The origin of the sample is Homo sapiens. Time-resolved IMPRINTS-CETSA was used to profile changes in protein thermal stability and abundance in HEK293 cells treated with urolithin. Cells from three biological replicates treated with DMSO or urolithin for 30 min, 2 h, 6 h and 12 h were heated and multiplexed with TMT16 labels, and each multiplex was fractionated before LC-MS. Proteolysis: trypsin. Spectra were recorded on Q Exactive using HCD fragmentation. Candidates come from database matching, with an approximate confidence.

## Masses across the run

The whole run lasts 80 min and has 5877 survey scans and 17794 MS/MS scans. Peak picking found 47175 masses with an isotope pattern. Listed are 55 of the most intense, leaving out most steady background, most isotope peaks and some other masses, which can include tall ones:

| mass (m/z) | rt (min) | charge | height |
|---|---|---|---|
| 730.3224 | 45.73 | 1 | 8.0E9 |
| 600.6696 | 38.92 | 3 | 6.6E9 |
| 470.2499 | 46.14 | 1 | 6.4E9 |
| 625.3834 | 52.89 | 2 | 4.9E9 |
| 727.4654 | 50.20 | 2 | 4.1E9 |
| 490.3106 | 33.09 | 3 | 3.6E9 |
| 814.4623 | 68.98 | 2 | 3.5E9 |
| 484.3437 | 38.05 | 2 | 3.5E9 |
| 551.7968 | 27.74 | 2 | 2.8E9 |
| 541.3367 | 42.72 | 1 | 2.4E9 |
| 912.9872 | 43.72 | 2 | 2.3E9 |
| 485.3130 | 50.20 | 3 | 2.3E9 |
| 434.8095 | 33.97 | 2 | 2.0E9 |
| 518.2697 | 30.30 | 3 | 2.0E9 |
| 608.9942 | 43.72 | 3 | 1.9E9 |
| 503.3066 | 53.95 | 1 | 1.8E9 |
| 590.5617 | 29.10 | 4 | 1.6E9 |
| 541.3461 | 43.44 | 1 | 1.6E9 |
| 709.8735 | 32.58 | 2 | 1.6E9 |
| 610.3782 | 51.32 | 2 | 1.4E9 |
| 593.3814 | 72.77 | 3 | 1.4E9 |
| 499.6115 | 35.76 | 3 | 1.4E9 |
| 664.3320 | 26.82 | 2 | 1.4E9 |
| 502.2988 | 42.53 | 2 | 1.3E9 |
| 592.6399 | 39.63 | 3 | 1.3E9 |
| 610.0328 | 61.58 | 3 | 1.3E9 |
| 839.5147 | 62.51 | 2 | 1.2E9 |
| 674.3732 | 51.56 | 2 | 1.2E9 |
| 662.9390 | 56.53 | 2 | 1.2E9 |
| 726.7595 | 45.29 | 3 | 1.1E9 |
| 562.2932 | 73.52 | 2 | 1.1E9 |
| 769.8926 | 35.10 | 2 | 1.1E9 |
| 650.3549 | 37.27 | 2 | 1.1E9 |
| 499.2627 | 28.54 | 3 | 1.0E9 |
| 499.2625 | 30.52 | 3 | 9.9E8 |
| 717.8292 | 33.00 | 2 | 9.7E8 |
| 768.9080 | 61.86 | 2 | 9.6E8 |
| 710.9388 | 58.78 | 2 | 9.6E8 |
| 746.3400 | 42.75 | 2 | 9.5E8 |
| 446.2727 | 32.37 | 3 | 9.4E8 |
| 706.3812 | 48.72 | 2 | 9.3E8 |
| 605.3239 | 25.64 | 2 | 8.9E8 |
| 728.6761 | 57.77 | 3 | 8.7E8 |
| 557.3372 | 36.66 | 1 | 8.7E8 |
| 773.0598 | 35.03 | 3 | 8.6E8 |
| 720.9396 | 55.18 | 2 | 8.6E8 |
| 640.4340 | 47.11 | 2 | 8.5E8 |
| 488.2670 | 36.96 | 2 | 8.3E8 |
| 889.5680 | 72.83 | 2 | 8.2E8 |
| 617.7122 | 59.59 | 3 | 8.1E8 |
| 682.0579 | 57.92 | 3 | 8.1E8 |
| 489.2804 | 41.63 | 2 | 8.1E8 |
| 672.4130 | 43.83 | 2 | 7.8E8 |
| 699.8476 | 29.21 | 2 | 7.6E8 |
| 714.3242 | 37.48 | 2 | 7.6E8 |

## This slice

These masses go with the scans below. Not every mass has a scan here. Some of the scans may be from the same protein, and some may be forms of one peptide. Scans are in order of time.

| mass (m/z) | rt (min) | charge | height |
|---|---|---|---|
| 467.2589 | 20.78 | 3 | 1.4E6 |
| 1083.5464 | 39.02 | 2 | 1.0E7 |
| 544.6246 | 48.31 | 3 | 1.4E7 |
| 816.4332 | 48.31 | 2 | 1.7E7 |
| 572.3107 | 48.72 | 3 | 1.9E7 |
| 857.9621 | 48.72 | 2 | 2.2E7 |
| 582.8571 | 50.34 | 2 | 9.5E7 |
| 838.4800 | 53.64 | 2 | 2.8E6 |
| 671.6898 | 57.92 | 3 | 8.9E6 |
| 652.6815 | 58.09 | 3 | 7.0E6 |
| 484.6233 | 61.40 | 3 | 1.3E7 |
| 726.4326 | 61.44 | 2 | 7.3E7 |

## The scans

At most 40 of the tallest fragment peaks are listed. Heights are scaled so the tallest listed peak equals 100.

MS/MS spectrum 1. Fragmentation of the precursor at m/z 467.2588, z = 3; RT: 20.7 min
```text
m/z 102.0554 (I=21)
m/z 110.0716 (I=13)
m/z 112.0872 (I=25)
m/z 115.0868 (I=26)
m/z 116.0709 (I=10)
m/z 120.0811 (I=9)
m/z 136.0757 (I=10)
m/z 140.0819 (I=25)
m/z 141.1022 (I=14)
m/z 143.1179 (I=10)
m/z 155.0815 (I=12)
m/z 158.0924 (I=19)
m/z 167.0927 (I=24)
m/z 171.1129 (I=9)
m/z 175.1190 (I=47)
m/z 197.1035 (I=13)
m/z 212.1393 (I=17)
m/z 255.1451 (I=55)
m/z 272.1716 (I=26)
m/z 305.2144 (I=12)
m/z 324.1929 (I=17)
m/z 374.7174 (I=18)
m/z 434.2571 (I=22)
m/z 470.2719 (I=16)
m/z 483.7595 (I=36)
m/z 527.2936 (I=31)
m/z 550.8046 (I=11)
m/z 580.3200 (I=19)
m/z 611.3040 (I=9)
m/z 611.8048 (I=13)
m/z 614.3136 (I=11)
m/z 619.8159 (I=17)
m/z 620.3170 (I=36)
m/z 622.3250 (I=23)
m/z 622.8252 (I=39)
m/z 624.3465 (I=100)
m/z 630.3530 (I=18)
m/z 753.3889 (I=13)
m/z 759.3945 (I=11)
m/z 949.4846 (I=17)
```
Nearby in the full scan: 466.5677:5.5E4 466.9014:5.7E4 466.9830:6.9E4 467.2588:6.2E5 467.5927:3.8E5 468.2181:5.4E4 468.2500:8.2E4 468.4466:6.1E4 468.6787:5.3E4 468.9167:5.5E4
Peptide: [TMTpro]-EGREPGPTPR (prob. 99%)
Annotation: imm(E) = 102.0554 | imm(R-NH3) = 112.0872 | int(PG) = 155.0815 | y(1)-NH3 = 158.0924 | y(1) = 175.1190 | y(2)-NH3 = 255.1451 | y(2) = 272.1716 | whole tag = 305.2144 | b(3)^2 = 324.1929 | b(1) = 434.2571 | y(4) = 470.2719 | y(9)^2 = 483.7595 | y(5) = 527.2936 | y(6) = 624.3465 | b(3)-NH3 = 630.3530 | y(7) = 753.3889 | b(4)-NH3 = 759.3945 | y(9)-NH3 = 949.4846

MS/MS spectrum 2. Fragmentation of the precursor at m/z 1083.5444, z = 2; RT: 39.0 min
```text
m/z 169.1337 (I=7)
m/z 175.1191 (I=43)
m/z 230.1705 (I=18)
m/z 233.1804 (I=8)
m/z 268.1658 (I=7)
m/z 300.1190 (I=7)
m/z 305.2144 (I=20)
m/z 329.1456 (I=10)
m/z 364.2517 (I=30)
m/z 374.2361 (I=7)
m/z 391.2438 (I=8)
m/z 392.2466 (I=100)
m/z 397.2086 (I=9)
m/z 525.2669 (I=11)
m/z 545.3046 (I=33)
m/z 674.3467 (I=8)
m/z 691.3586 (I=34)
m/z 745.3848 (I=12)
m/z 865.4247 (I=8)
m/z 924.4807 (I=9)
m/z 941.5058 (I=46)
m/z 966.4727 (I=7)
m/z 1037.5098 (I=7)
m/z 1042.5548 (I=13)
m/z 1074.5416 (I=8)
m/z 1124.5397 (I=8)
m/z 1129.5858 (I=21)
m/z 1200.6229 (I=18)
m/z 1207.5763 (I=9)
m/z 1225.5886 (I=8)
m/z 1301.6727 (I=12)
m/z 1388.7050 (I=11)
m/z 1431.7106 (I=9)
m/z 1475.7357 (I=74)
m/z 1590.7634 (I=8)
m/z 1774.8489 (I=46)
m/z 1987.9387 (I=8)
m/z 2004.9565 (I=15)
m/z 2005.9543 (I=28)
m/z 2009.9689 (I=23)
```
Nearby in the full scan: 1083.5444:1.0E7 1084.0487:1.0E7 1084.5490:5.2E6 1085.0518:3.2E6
Peptide: [TMTpro]-SPSDSSTASTPVAEQIER (prob. 99%)
Annotation: y(1) = 175.1191 | int(PVA) = 268.1658 | int(PSD) = 300.1190 | whole tag = 305.2144 | int(AEQ) = 329.1456 | a(1) = 364.2517 | b(1) = 392.2466 | int(PVAE) = 397.2086 | int(PVAEQ) = 525.2669 | y(4) = 545.3046 | y(5) = 674.3467 | b(4) = 691.3586 | y(6) = 745.3848 | b(6) = 865.4247 | y(8)-NH3 = 924.4807 | y(8) = 941.5058 | b(7) = 966.4727 | b(8) = 1037.5098 | y(9) = 1042.5548 | p-H2O^2 = 1074.5416 | b(9) = 1124.5397 | y(10) = 1129.5858 | y(11) = 1200.6229 | b(10)-H2O = 1207.5763 | b(10) = 1225.5886 | y(12) = 1301.6727 | y(13) = 1388.7050 | y(14) = 1475.7357 | y(15) = 1590.7634 | y(17) = 1774.8489

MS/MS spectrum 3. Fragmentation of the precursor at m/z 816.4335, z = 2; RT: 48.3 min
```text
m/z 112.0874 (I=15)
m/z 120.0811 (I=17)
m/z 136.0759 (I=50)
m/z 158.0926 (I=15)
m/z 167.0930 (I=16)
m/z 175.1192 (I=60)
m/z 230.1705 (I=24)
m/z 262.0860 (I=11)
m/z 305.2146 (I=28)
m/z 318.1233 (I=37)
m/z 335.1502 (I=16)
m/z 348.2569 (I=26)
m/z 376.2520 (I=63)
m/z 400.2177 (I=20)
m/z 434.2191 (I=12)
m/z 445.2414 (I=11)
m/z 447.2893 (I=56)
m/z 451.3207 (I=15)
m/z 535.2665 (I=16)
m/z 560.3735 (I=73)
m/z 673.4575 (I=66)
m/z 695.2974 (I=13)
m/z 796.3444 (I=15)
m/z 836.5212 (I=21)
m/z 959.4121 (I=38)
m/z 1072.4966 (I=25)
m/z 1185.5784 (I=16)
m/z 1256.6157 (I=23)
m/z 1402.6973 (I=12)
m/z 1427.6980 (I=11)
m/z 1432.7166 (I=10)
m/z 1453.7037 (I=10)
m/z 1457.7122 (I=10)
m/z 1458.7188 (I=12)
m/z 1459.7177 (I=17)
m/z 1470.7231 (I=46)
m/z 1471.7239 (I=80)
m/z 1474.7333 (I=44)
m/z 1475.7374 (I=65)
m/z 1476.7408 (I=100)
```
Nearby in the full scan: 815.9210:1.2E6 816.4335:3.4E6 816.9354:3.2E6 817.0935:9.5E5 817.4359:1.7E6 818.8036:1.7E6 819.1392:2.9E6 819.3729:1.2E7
Peptide: [TMTpro]-AALIYTC[Carbamidomethyl]TVC[Carbamidomethyl]R (prob. 99%)
Annotation: imm(R-NH3) = 112.0874 | imm(Y) = 136.0759 | y(1)-NH3 = 158.0926 | y(1) = 175.1192 | int(TC[Carbamidomethyl]) = 262.0860 | whole tag = 305.2146 | y(2)-NH3 = 318.1233 | y(2) = 335.1502 | a(1) = 348.2569 | b(1) = 376.2520 | y(3) = 434.2191 | b(2) = 447.2893 | y(4) = 535.2665 | b(3) = 560.3735 | b(4) = 673.4575 | y(5) = 695.2974 | y(6) = 796.3444 | b(5) = 836.5212 | y(7) = 959.4121 | y(8) = 1072.4966 | y(9) = 1185.5784 | y(10) = 1256.6157

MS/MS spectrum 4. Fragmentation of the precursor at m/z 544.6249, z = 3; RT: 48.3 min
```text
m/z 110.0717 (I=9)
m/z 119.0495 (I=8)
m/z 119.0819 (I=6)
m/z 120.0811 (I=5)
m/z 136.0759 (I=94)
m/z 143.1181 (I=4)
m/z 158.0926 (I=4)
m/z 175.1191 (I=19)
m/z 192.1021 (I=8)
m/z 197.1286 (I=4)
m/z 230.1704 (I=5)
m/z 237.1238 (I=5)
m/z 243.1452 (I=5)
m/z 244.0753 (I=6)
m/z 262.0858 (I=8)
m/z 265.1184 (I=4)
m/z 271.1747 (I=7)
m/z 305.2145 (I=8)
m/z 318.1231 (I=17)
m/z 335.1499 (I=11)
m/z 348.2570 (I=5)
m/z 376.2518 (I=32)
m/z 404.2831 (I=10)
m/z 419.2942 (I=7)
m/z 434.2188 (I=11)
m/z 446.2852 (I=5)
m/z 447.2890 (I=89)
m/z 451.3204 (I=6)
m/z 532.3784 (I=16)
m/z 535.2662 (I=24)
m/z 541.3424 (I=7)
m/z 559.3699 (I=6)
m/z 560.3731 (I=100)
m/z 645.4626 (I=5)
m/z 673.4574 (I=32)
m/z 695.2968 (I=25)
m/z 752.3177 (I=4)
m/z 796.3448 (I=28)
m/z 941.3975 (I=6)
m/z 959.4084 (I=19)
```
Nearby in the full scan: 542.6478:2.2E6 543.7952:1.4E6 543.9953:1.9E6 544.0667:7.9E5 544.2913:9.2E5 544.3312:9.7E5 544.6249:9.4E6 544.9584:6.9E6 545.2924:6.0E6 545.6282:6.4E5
The same neutral mass as scan 3, in a different charge state and at about the same time. Shared peaks include scan 3's b(4), y(1), y(2), y(3), y(4), y(5), y(6) and y(7).
Peptide: [TMTpro]-AALIYTC[Carbamidomethyl]TVC[Carbamidomethyl]R (prob. 99%)
Annotation: imm(Y) = 136.0759 | y(1)-NH3 = 158.0926 | y(1) = 175.1191 | int(YT-CO) = 237.1238 | int(TC[Carbamidomethyl]-H2O) = 244.0753 | int(TC[Carbamidomethyl]) = 262.0858 | int(YT) = 265.1184 | whole tag = 305.2145 | y(2)-NH3 = 318.1231 | y(2) = 335.1499 | a(1) = 348.2570 | b(1) = 376.2518 | a(2) = 419.2942 | y(3) = 434.2188 | b(2) = 447.2890 | a(3) = 532.3784 | y(4) = 535.2662 | b(3) = 560.3731 | a(4) = 645.4626 | b(4) = 673.4574 | y(5) = 695.2968 | y(6) = 796.3448 | y(7)-H2O = 941.3975 | y(7) = 959.4084

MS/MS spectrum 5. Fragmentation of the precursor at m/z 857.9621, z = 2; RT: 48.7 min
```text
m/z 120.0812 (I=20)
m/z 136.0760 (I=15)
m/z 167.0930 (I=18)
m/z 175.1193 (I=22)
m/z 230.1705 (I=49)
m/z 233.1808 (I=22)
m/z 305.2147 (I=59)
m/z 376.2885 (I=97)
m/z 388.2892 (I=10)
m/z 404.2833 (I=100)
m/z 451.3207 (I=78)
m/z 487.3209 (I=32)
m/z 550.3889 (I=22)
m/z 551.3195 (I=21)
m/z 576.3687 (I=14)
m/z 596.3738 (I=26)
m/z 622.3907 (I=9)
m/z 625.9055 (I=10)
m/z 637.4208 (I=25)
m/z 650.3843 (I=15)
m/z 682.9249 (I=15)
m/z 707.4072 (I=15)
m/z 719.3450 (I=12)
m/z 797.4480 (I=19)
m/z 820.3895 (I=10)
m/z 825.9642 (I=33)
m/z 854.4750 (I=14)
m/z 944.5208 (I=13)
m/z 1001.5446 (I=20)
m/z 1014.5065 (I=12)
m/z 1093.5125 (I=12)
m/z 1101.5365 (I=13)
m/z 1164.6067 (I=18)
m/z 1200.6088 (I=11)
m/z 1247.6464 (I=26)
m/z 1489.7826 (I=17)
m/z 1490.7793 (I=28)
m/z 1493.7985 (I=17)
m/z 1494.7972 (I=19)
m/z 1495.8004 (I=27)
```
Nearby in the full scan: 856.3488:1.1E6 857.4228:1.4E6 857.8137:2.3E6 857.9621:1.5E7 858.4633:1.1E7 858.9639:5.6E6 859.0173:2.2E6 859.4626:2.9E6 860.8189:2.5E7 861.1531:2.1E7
Peptide: [TMTpro]-VM[Oxidation]YGFC[Carbamidomethyl]SVK[TMTpro] (prob. 99%)
Annotation: imm(F) = 120.0812 | imm(Y) = 136.0760 | whole tag = 305.2147 | a(1) = 376.2885 | b(1) = 404.2833 | y(1) = 451.3207 | b(2)-CH4SO = 487.3209 | y(2) = 550.3889 | b(2) = 551.3195 | y(3) = 637.4208 | b(3)-CH4SO = 650.3843 | b(4)-CH4SO = 707.4072 | y(4) = 797.4480 | p-CH4SO^2 = 825.9642 | b(5)-CH4SO = 854.4750 | y(5) = 944.5208 | y(6) = 1001.5446 | b(6)-CH4SO = 1014.5065 | b(7)-CH4SO = 1101.5365 | y(7) = 1164.6067 | b(8)-CH4SO = 1200.6088 | y(8)-CH4SO = 1247.6464

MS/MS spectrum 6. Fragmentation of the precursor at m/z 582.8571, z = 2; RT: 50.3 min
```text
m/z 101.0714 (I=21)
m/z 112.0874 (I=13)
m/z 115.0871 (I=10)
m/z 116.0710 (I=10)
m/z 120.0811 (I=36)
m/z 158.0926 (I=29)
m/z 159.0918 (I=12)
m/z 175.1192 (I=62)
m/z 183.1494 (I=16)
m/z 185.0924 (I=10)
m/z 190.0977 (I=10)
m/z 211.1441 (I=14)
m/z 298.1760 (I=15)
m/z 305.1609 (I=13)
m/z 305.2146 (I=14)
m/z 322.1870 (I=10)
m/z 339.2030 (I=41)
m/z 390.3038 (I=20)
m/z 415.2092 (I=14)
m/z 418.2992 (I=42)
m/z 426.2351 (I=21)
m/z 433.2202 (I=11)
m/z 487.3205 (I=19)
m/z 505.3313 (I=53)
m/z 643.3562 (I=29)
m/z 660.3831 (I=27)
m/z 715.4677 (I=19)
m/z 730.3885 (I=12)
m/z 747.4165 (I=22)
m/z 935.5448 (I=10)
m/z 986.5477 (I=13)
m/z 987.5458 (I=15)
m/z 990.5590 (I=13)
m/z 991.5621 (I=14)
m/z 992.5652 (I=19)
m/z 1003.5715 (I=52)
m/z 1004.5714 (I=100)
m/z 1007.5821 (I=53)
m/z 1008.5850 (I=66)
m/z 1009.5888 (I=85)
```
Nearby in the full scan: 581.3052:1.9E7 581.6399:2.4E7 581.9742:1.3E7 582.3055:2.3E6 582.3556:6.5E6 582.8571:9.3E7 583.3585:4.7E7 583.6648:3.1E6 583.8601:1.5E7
Peptide: [TMTpro]-ISPLQFR (prob. 95%)
Annotation: imm(Q) = 101.0714 | imm(R-NH3) = 112.0874 | imm(F) = 120.0811 | y(1)-NH3 = 158.0926 | y(1) = 175.1192 | int(SPL) = 298.1760 | y(2)-NH3 = 305.1609 | whole tag = 305.2146 | y(2) = 322.1870 | int(PLQ) = 339.2030 | a(1) = 390.3038 | b(1) = 418.2992 | int(SPLQ) = 426.2351 | y(3)-NH3 = 433.2202 | b(2)-H2O = 487.3205 | b(2) = 505.3313 | y(5)-NH3 = 643.3562 | y(5) = 660.3831 | b(4) = 715.4677 | y(6)-NH3 = 730.3885 | y(6) = 747.4165

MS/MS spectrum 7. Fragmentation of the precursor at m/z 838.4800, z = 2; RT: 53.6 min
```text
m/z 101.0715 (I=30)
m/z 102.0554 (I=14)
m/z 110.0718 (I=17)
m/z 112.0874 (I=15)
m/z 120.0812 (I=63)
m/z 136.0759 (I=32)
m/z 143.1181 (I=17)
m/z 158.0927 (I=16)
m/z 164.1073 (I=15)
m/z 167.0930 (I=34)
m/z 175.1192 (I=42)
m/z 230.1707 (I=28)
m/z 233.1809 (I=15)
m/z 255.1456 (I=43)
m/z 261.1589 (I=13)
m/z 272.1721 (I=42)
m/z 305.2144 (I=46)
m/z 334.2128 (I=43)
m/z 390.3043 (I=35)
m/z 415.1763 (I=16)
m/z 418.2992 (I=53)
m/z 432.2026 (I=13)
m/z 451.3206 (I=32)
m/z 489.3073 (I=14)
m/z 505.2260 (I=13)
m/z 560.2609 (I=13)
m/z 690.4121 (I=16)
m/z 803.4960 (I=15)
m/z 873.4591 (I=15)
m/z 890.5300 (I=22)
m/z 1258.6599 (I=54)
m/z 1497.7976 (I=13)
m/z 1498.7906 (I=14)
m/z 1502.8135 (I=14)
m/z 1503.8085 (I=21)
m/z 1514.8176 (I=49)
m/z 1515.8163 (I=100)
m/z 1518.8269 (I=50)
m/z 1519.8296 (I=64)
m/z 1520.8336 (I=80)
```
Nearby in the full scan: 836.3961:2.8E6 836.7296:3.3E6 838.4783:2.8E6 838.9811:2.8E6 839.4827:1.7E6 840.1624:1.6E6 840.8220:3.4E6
Peptide: [TMTpro]-IGTNLSLIQC[Carbamidomethyl]PR (prob. 99%)
Annotation: imm(Q) = 101.0715 | imm(R-NH3) = 112.0874 | y(1)-NH3 = 158.0927 | y(1) = 175.1192 | y(2)-NH3 = 255.1456 | y(2) = 272.1721 | whole tag = 305.2144 | a(1) = 390.3043 | y(3)-NH3 = 415.1763 | b(1) = 418.2992 | y(3) = 432.2026 | y(4) = 560.2609 | b(4) = 690.4121 | b(5) = 803.4960 | y(7) = 873.4591 | b(6) = 890.5300 | y(11) = 1258.6599

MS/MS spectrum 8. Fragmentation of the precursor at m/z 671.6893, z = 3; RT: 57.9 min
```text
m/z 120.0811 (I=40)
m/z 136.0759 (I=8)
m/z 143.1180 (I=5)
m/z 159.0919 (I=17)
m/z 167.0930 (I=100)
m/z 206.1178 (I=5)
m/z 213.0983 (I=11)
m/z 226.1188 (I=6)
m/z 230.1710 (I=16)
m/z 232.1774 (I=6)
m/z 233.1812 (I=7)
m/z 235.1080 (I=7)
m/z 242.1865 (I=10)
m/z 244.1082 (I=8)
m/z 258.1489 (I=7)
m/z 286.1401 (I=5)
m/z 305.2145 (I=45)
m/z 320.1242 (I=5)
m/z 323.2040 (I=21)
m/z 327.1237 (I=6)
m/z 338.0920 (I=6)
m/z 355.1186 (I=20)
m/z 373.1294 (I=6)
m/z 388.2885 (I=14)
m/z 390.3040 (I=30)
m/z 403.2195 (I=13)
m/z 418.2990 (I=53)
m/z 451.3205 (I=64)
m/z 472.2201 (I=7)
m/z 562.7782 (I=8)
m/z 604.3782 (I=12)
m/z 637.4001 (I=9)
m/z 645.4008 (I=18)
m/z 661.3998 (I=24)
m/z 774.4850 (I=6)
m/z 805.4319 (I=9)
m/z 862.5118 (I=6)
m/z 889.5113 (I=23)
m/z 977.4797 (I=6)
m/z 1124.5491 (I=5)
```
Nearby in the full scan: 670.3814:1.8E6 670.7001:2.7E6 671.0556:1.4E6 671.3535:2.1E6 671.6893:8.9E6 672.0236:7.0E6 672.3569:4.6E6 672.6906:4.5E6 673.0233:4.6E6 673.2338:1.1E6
Peptide: [TMTpro]-IWGLDFGDC[Carbamidomethyl]H[Carbamidomethyl]K[TMTpro] (prob. 90%)
Annotation: imm(F) = 120.0811 | imm(W) = 159.0919 | int(WG) = 244.1082 | int(GLD) = 286.1401 | whole tag = 305.2145 | int(DFG) = 320.1242 | y(2)^2 = 323.2040 | int(C[Carbamidomethyl]H[Carbamidomethyl]-CO) = 327.1237 | int(C[Carbamidomethyl]H[Carbamidomethyl]) = 355.1186 | a(1) = 390.3040 | y(3)^2 = 403.2195 | b(1) = 418.2990 | y(1) = 451.3205 | int(WGLD) = 472.2201 | y(6)^2 = 562.7782 | b(2) = 604.3782 | y(2) = 645.4008 | b(3) = 661.3998 | b(4) = 774.4850 | y(3) = 805.4319 | b(5) = 889.5113 | y(5) = 977.4797 | y(6) = 1124.5491

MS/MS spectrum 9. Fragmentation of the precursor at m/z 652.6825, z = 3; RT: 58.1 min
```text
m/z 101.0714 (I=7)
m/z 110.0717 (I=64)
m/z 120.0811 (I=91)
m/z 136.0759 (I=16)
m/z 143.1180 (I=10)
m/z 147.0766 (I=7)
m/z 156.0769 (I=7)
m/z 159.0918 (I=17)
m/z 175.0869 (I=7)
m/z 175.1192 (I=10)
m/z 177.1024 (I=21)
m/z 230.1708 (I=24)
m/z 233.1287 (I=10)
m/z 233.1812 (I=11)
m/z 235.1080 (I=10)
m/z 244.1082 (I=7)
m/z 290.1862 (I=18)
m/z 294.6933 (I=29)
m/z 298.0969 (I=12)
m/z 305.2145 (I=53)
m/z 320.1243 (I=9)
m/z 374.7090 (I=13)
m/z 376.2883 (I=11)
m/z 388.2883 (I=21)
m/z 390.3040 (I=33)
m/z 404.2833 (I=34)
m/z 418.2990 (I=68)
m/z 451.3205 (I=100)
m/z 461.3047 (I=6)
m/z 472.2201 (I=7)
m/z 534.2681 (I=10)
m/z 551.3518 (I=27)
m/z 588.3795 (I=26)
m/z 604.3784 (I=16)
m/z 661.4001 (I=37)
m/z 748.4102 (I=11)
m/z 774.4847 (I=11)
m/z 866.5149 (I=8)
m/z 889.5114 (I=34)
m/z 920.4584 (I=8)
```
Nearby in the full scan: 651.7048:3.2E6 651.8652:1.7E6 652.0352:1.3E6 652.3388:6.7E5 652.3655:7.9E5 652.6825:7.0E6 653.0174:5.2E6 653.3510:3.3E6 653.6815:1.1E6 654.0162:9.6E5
Against scan 8, the neutral mass is about 57.02 Da lighter. Shared peaks include that scan's b(1), b(2), b(3), b(4), b(5) and y(1). Moved by the same mass, divided by the ion's charge: that scan's y(2) to 588.3795, y(2)^2 to 294.6933, y(3) to 748.4102, y(3)^2 to 374.7090, y(5) to 920.4584.
Peptide: [TMTpro]-IWGLDFGDC[Carbamidomethyl]HK[TMTpro] (prob. 99%)
Annotation: imm(H) = 110.0717 | imm(F) = 120.0811 | imm(W) = 159.0918 | int(WG) = 244.1082 | y(2)^2 = 294.6933 | int(C[Carbamidomethyl]H) = 298.0969 | whole tag = 305.2145 | int(DFG) = 320.1243 | y(3)^2 = 374.7090 | a(1) = 390.3040 | b(1) = 418.2990 | y(1) = 451.3205 | int(WGLD) = 472.2201 | y(6)^2 = 534.2681 | y(2) = 588.3795 | b(2) = 604.3784 | b(3) = 661.4001 | y(3) = 748.4102 | b(4) = 774.4847 | b(5) = 889.5114 | y(5) = 920.4584

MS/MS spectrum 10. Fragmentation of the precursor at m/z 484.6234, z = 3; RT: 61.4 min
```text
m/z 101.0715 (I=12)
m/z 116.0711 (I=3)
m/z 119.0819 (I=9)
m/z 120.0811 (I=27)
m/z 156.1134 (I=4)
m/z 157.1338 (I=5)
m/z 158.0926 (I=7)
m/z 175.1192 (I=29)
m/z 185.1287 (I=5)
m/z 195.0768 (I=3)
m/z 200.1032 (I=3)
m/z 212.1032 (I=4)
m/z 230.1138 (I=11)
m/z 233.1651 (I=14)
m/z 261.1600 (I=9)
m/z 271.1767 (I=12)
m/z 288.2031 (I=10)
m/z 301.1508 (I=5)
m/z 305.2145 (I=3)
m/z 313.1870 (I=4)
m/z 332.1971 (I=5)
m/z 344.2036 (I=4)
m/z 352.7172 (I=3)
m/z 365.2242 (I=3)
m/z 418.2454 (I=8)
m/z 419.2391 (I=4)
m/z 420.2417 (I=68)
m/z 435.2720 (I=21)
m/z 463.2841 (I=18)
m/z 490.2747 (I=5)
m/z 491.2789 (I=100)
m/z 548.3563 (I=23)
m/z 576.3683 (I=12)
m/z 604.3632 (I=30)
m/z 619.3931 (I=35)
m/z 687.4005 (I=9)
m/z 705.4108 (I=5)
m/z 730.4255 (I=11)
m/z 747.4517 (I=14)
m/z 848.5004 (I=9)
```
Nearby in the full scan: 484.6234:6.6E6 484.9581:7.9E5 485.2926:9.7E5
Peptide: [TMTpro]-DAITQALFLR (prob. 99%)
Annotation: imm(Q) = 101.0715 | imm(F) = 120.0811 | int(AI-CO) = 157.1338 | y(1)-NH3 = 158.0926 | y(1) = 175.1192 | int(AI) = 185.1287 | int(QA) = 200.1032 | int(TQ-H2O) = 212.1032 | int(TQ) = 230.1138 | int(LF-CO) = 233.1651 | int(LF) = 261.1600 | y(2)-NH3 = 271.1767 | y(2) = 288.2031 | int(TQA) = 301.1508 | whole tag = 305.2145 | int(QAL) = 313.1870 | int(ALF) = 332.1971 | y(3)-NH3 = 418.2454 | b(1) = 420.2417 | y(3) = 435.2720 | a(2) = 463.2841 | b(2) = 491.2789 | y(4) = 548.3563 | a(3) = 576.3683 | b(3) = 604.3632 | y(5) = 619.3931 | b(4)-H2O = 687.4005 | b(4) = 705.4108 | y(6)-NH3 = 730.4255 | y(6) = 747.4517 | y(7) = 848.5004

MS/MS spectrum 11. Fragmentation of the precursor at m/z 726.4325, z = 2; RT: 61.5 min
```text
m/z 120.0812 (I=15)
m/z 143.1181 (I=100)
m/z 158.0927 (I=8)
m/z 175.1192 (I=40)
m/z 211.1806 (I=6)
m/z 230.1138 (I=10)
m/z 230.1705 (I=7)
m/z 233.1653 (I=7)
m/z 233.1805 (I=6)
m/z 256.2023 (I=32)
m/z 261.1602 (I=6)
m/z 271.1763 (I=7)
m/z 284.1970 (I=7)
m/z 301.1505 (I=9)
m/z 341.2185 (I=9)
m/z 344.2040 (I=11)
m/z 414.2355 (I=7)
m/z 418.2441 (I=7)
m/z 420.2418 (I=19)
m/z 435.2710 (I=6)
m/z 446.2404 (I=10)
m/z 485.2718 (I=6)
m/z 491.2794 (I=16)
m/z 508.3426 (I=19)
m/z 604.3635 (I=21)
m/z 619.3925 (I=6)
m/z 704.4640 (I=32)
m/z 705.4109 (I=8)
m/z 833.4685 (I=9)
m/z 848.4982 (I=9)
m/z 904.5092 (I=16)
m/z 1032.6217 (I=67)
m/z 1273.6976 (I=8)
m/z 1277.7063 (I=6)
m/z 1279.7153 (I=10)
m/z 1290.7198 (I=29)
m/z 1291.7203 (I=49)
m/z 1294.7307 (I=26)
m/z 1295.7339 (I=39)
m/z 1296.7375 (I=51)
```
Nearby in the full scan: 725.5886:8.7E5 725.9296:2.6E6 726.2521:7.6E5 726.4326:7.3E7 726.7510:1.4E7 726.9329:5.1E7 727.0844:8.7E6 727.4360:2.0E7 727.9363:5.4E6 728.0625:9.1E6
Same neutral mass as scan 10, in a different charge state and at about the same time. The peaks in common include that scan's b(1), b(2), b(3), b(4), y(1), y(3), y(5) and y(7).
Peptide: [TMTpro]-DAITQALFLR (prob. 99%)
Annotation: imm(F) = 120.0812 | y(1)-NH3 = 158.0927 | y(1) = 175.1192 | y(2)-NH3 = 271.1763 | int(TQA) = 301.1505 | int(AITQ) = 414.2355 | y(3)-NH3 = 418.2441 | b(1) = 420.2418 | y(3) = 435.2710 | b(2) = 491.2794 | b(3) = 604.3635 | y(5) = 619.3925 | b(4) = 705.4109 | b(5) = 833.4685 | y(7) = 848.4982 | b(6) = 904.5092 | y(9) = 1032.6217

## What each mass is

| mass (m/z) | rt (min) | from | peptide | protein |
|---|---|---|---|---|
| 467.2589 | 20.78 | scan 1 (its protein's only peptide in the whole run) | [TMTpro]-EGREPGPTPR | SLC4A2 (rests on one peptide) |
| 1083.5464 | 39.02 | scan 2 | [TMTpro]-SPSDSSTASTPVAEQIER | DBN1 |
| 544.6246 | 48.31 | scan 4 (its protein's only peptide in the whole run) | [TMTpro]-AALIYTC[Carbamidomethyl]TVC[Carbamidomethyl]R | ZNF706 (rests on one peptide) |
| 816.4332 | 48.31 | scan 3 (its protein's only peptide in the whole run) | [TMTpro]-AALIYTC[Carbamidomethyl]TVC[Carbamidomethyl]R | ZNF706 (rests on one peptide) |
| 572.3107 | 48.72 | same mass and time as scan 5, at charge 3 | [TMTpro]-VM[Oxidation]YGFC[Carbamidomethyl]SVK[TMTpro] | DBN1 |
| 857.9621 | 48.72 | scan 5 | [TMTpro]-VM[Oxidation]YGFC[Carbamidomethyl]SVK[TMTpro] | DBN1 |
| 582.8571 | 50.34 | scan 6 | [TMTpro]-ISPLQFR | COPA (or a close relative) |
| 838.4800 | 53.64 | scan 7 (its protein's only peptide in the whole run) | [TMTpro]-IGTNLSLIQC[Carbamidomethyl]PR | MTFR1 (rests on one peptide) |
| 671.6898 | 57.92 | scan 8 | [TMTpro]-IWGLDFGDC[Carbamidomethyl]H[Carbamidomethyl]K[TMTpro] | WDR3 |
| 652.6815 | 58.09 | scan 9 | [TMTpro]-IWGLDFGDC[Carbamidomethyl]HK[TMTpro] | WDR3 |
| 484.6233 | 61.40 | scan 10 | [TMTpro]-DAITQALFLR | WDR3 |
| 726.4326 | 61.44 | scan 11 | [TMTpro]-DAITQALFLR | WDR3 |

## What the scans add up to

- Scans 2 and 5: 2 peptides of Drebrin (DBN1, Q16643). These scans cover residues 63-71 and 337-354 of its 649 residues.
- Scans 8, 9, 10 and 11: 2 peptides of WD repeat-containing protein 3 (WDR3, Q9UNX4). These scans cover residues 150-159 and 617-627 of its 943 residues.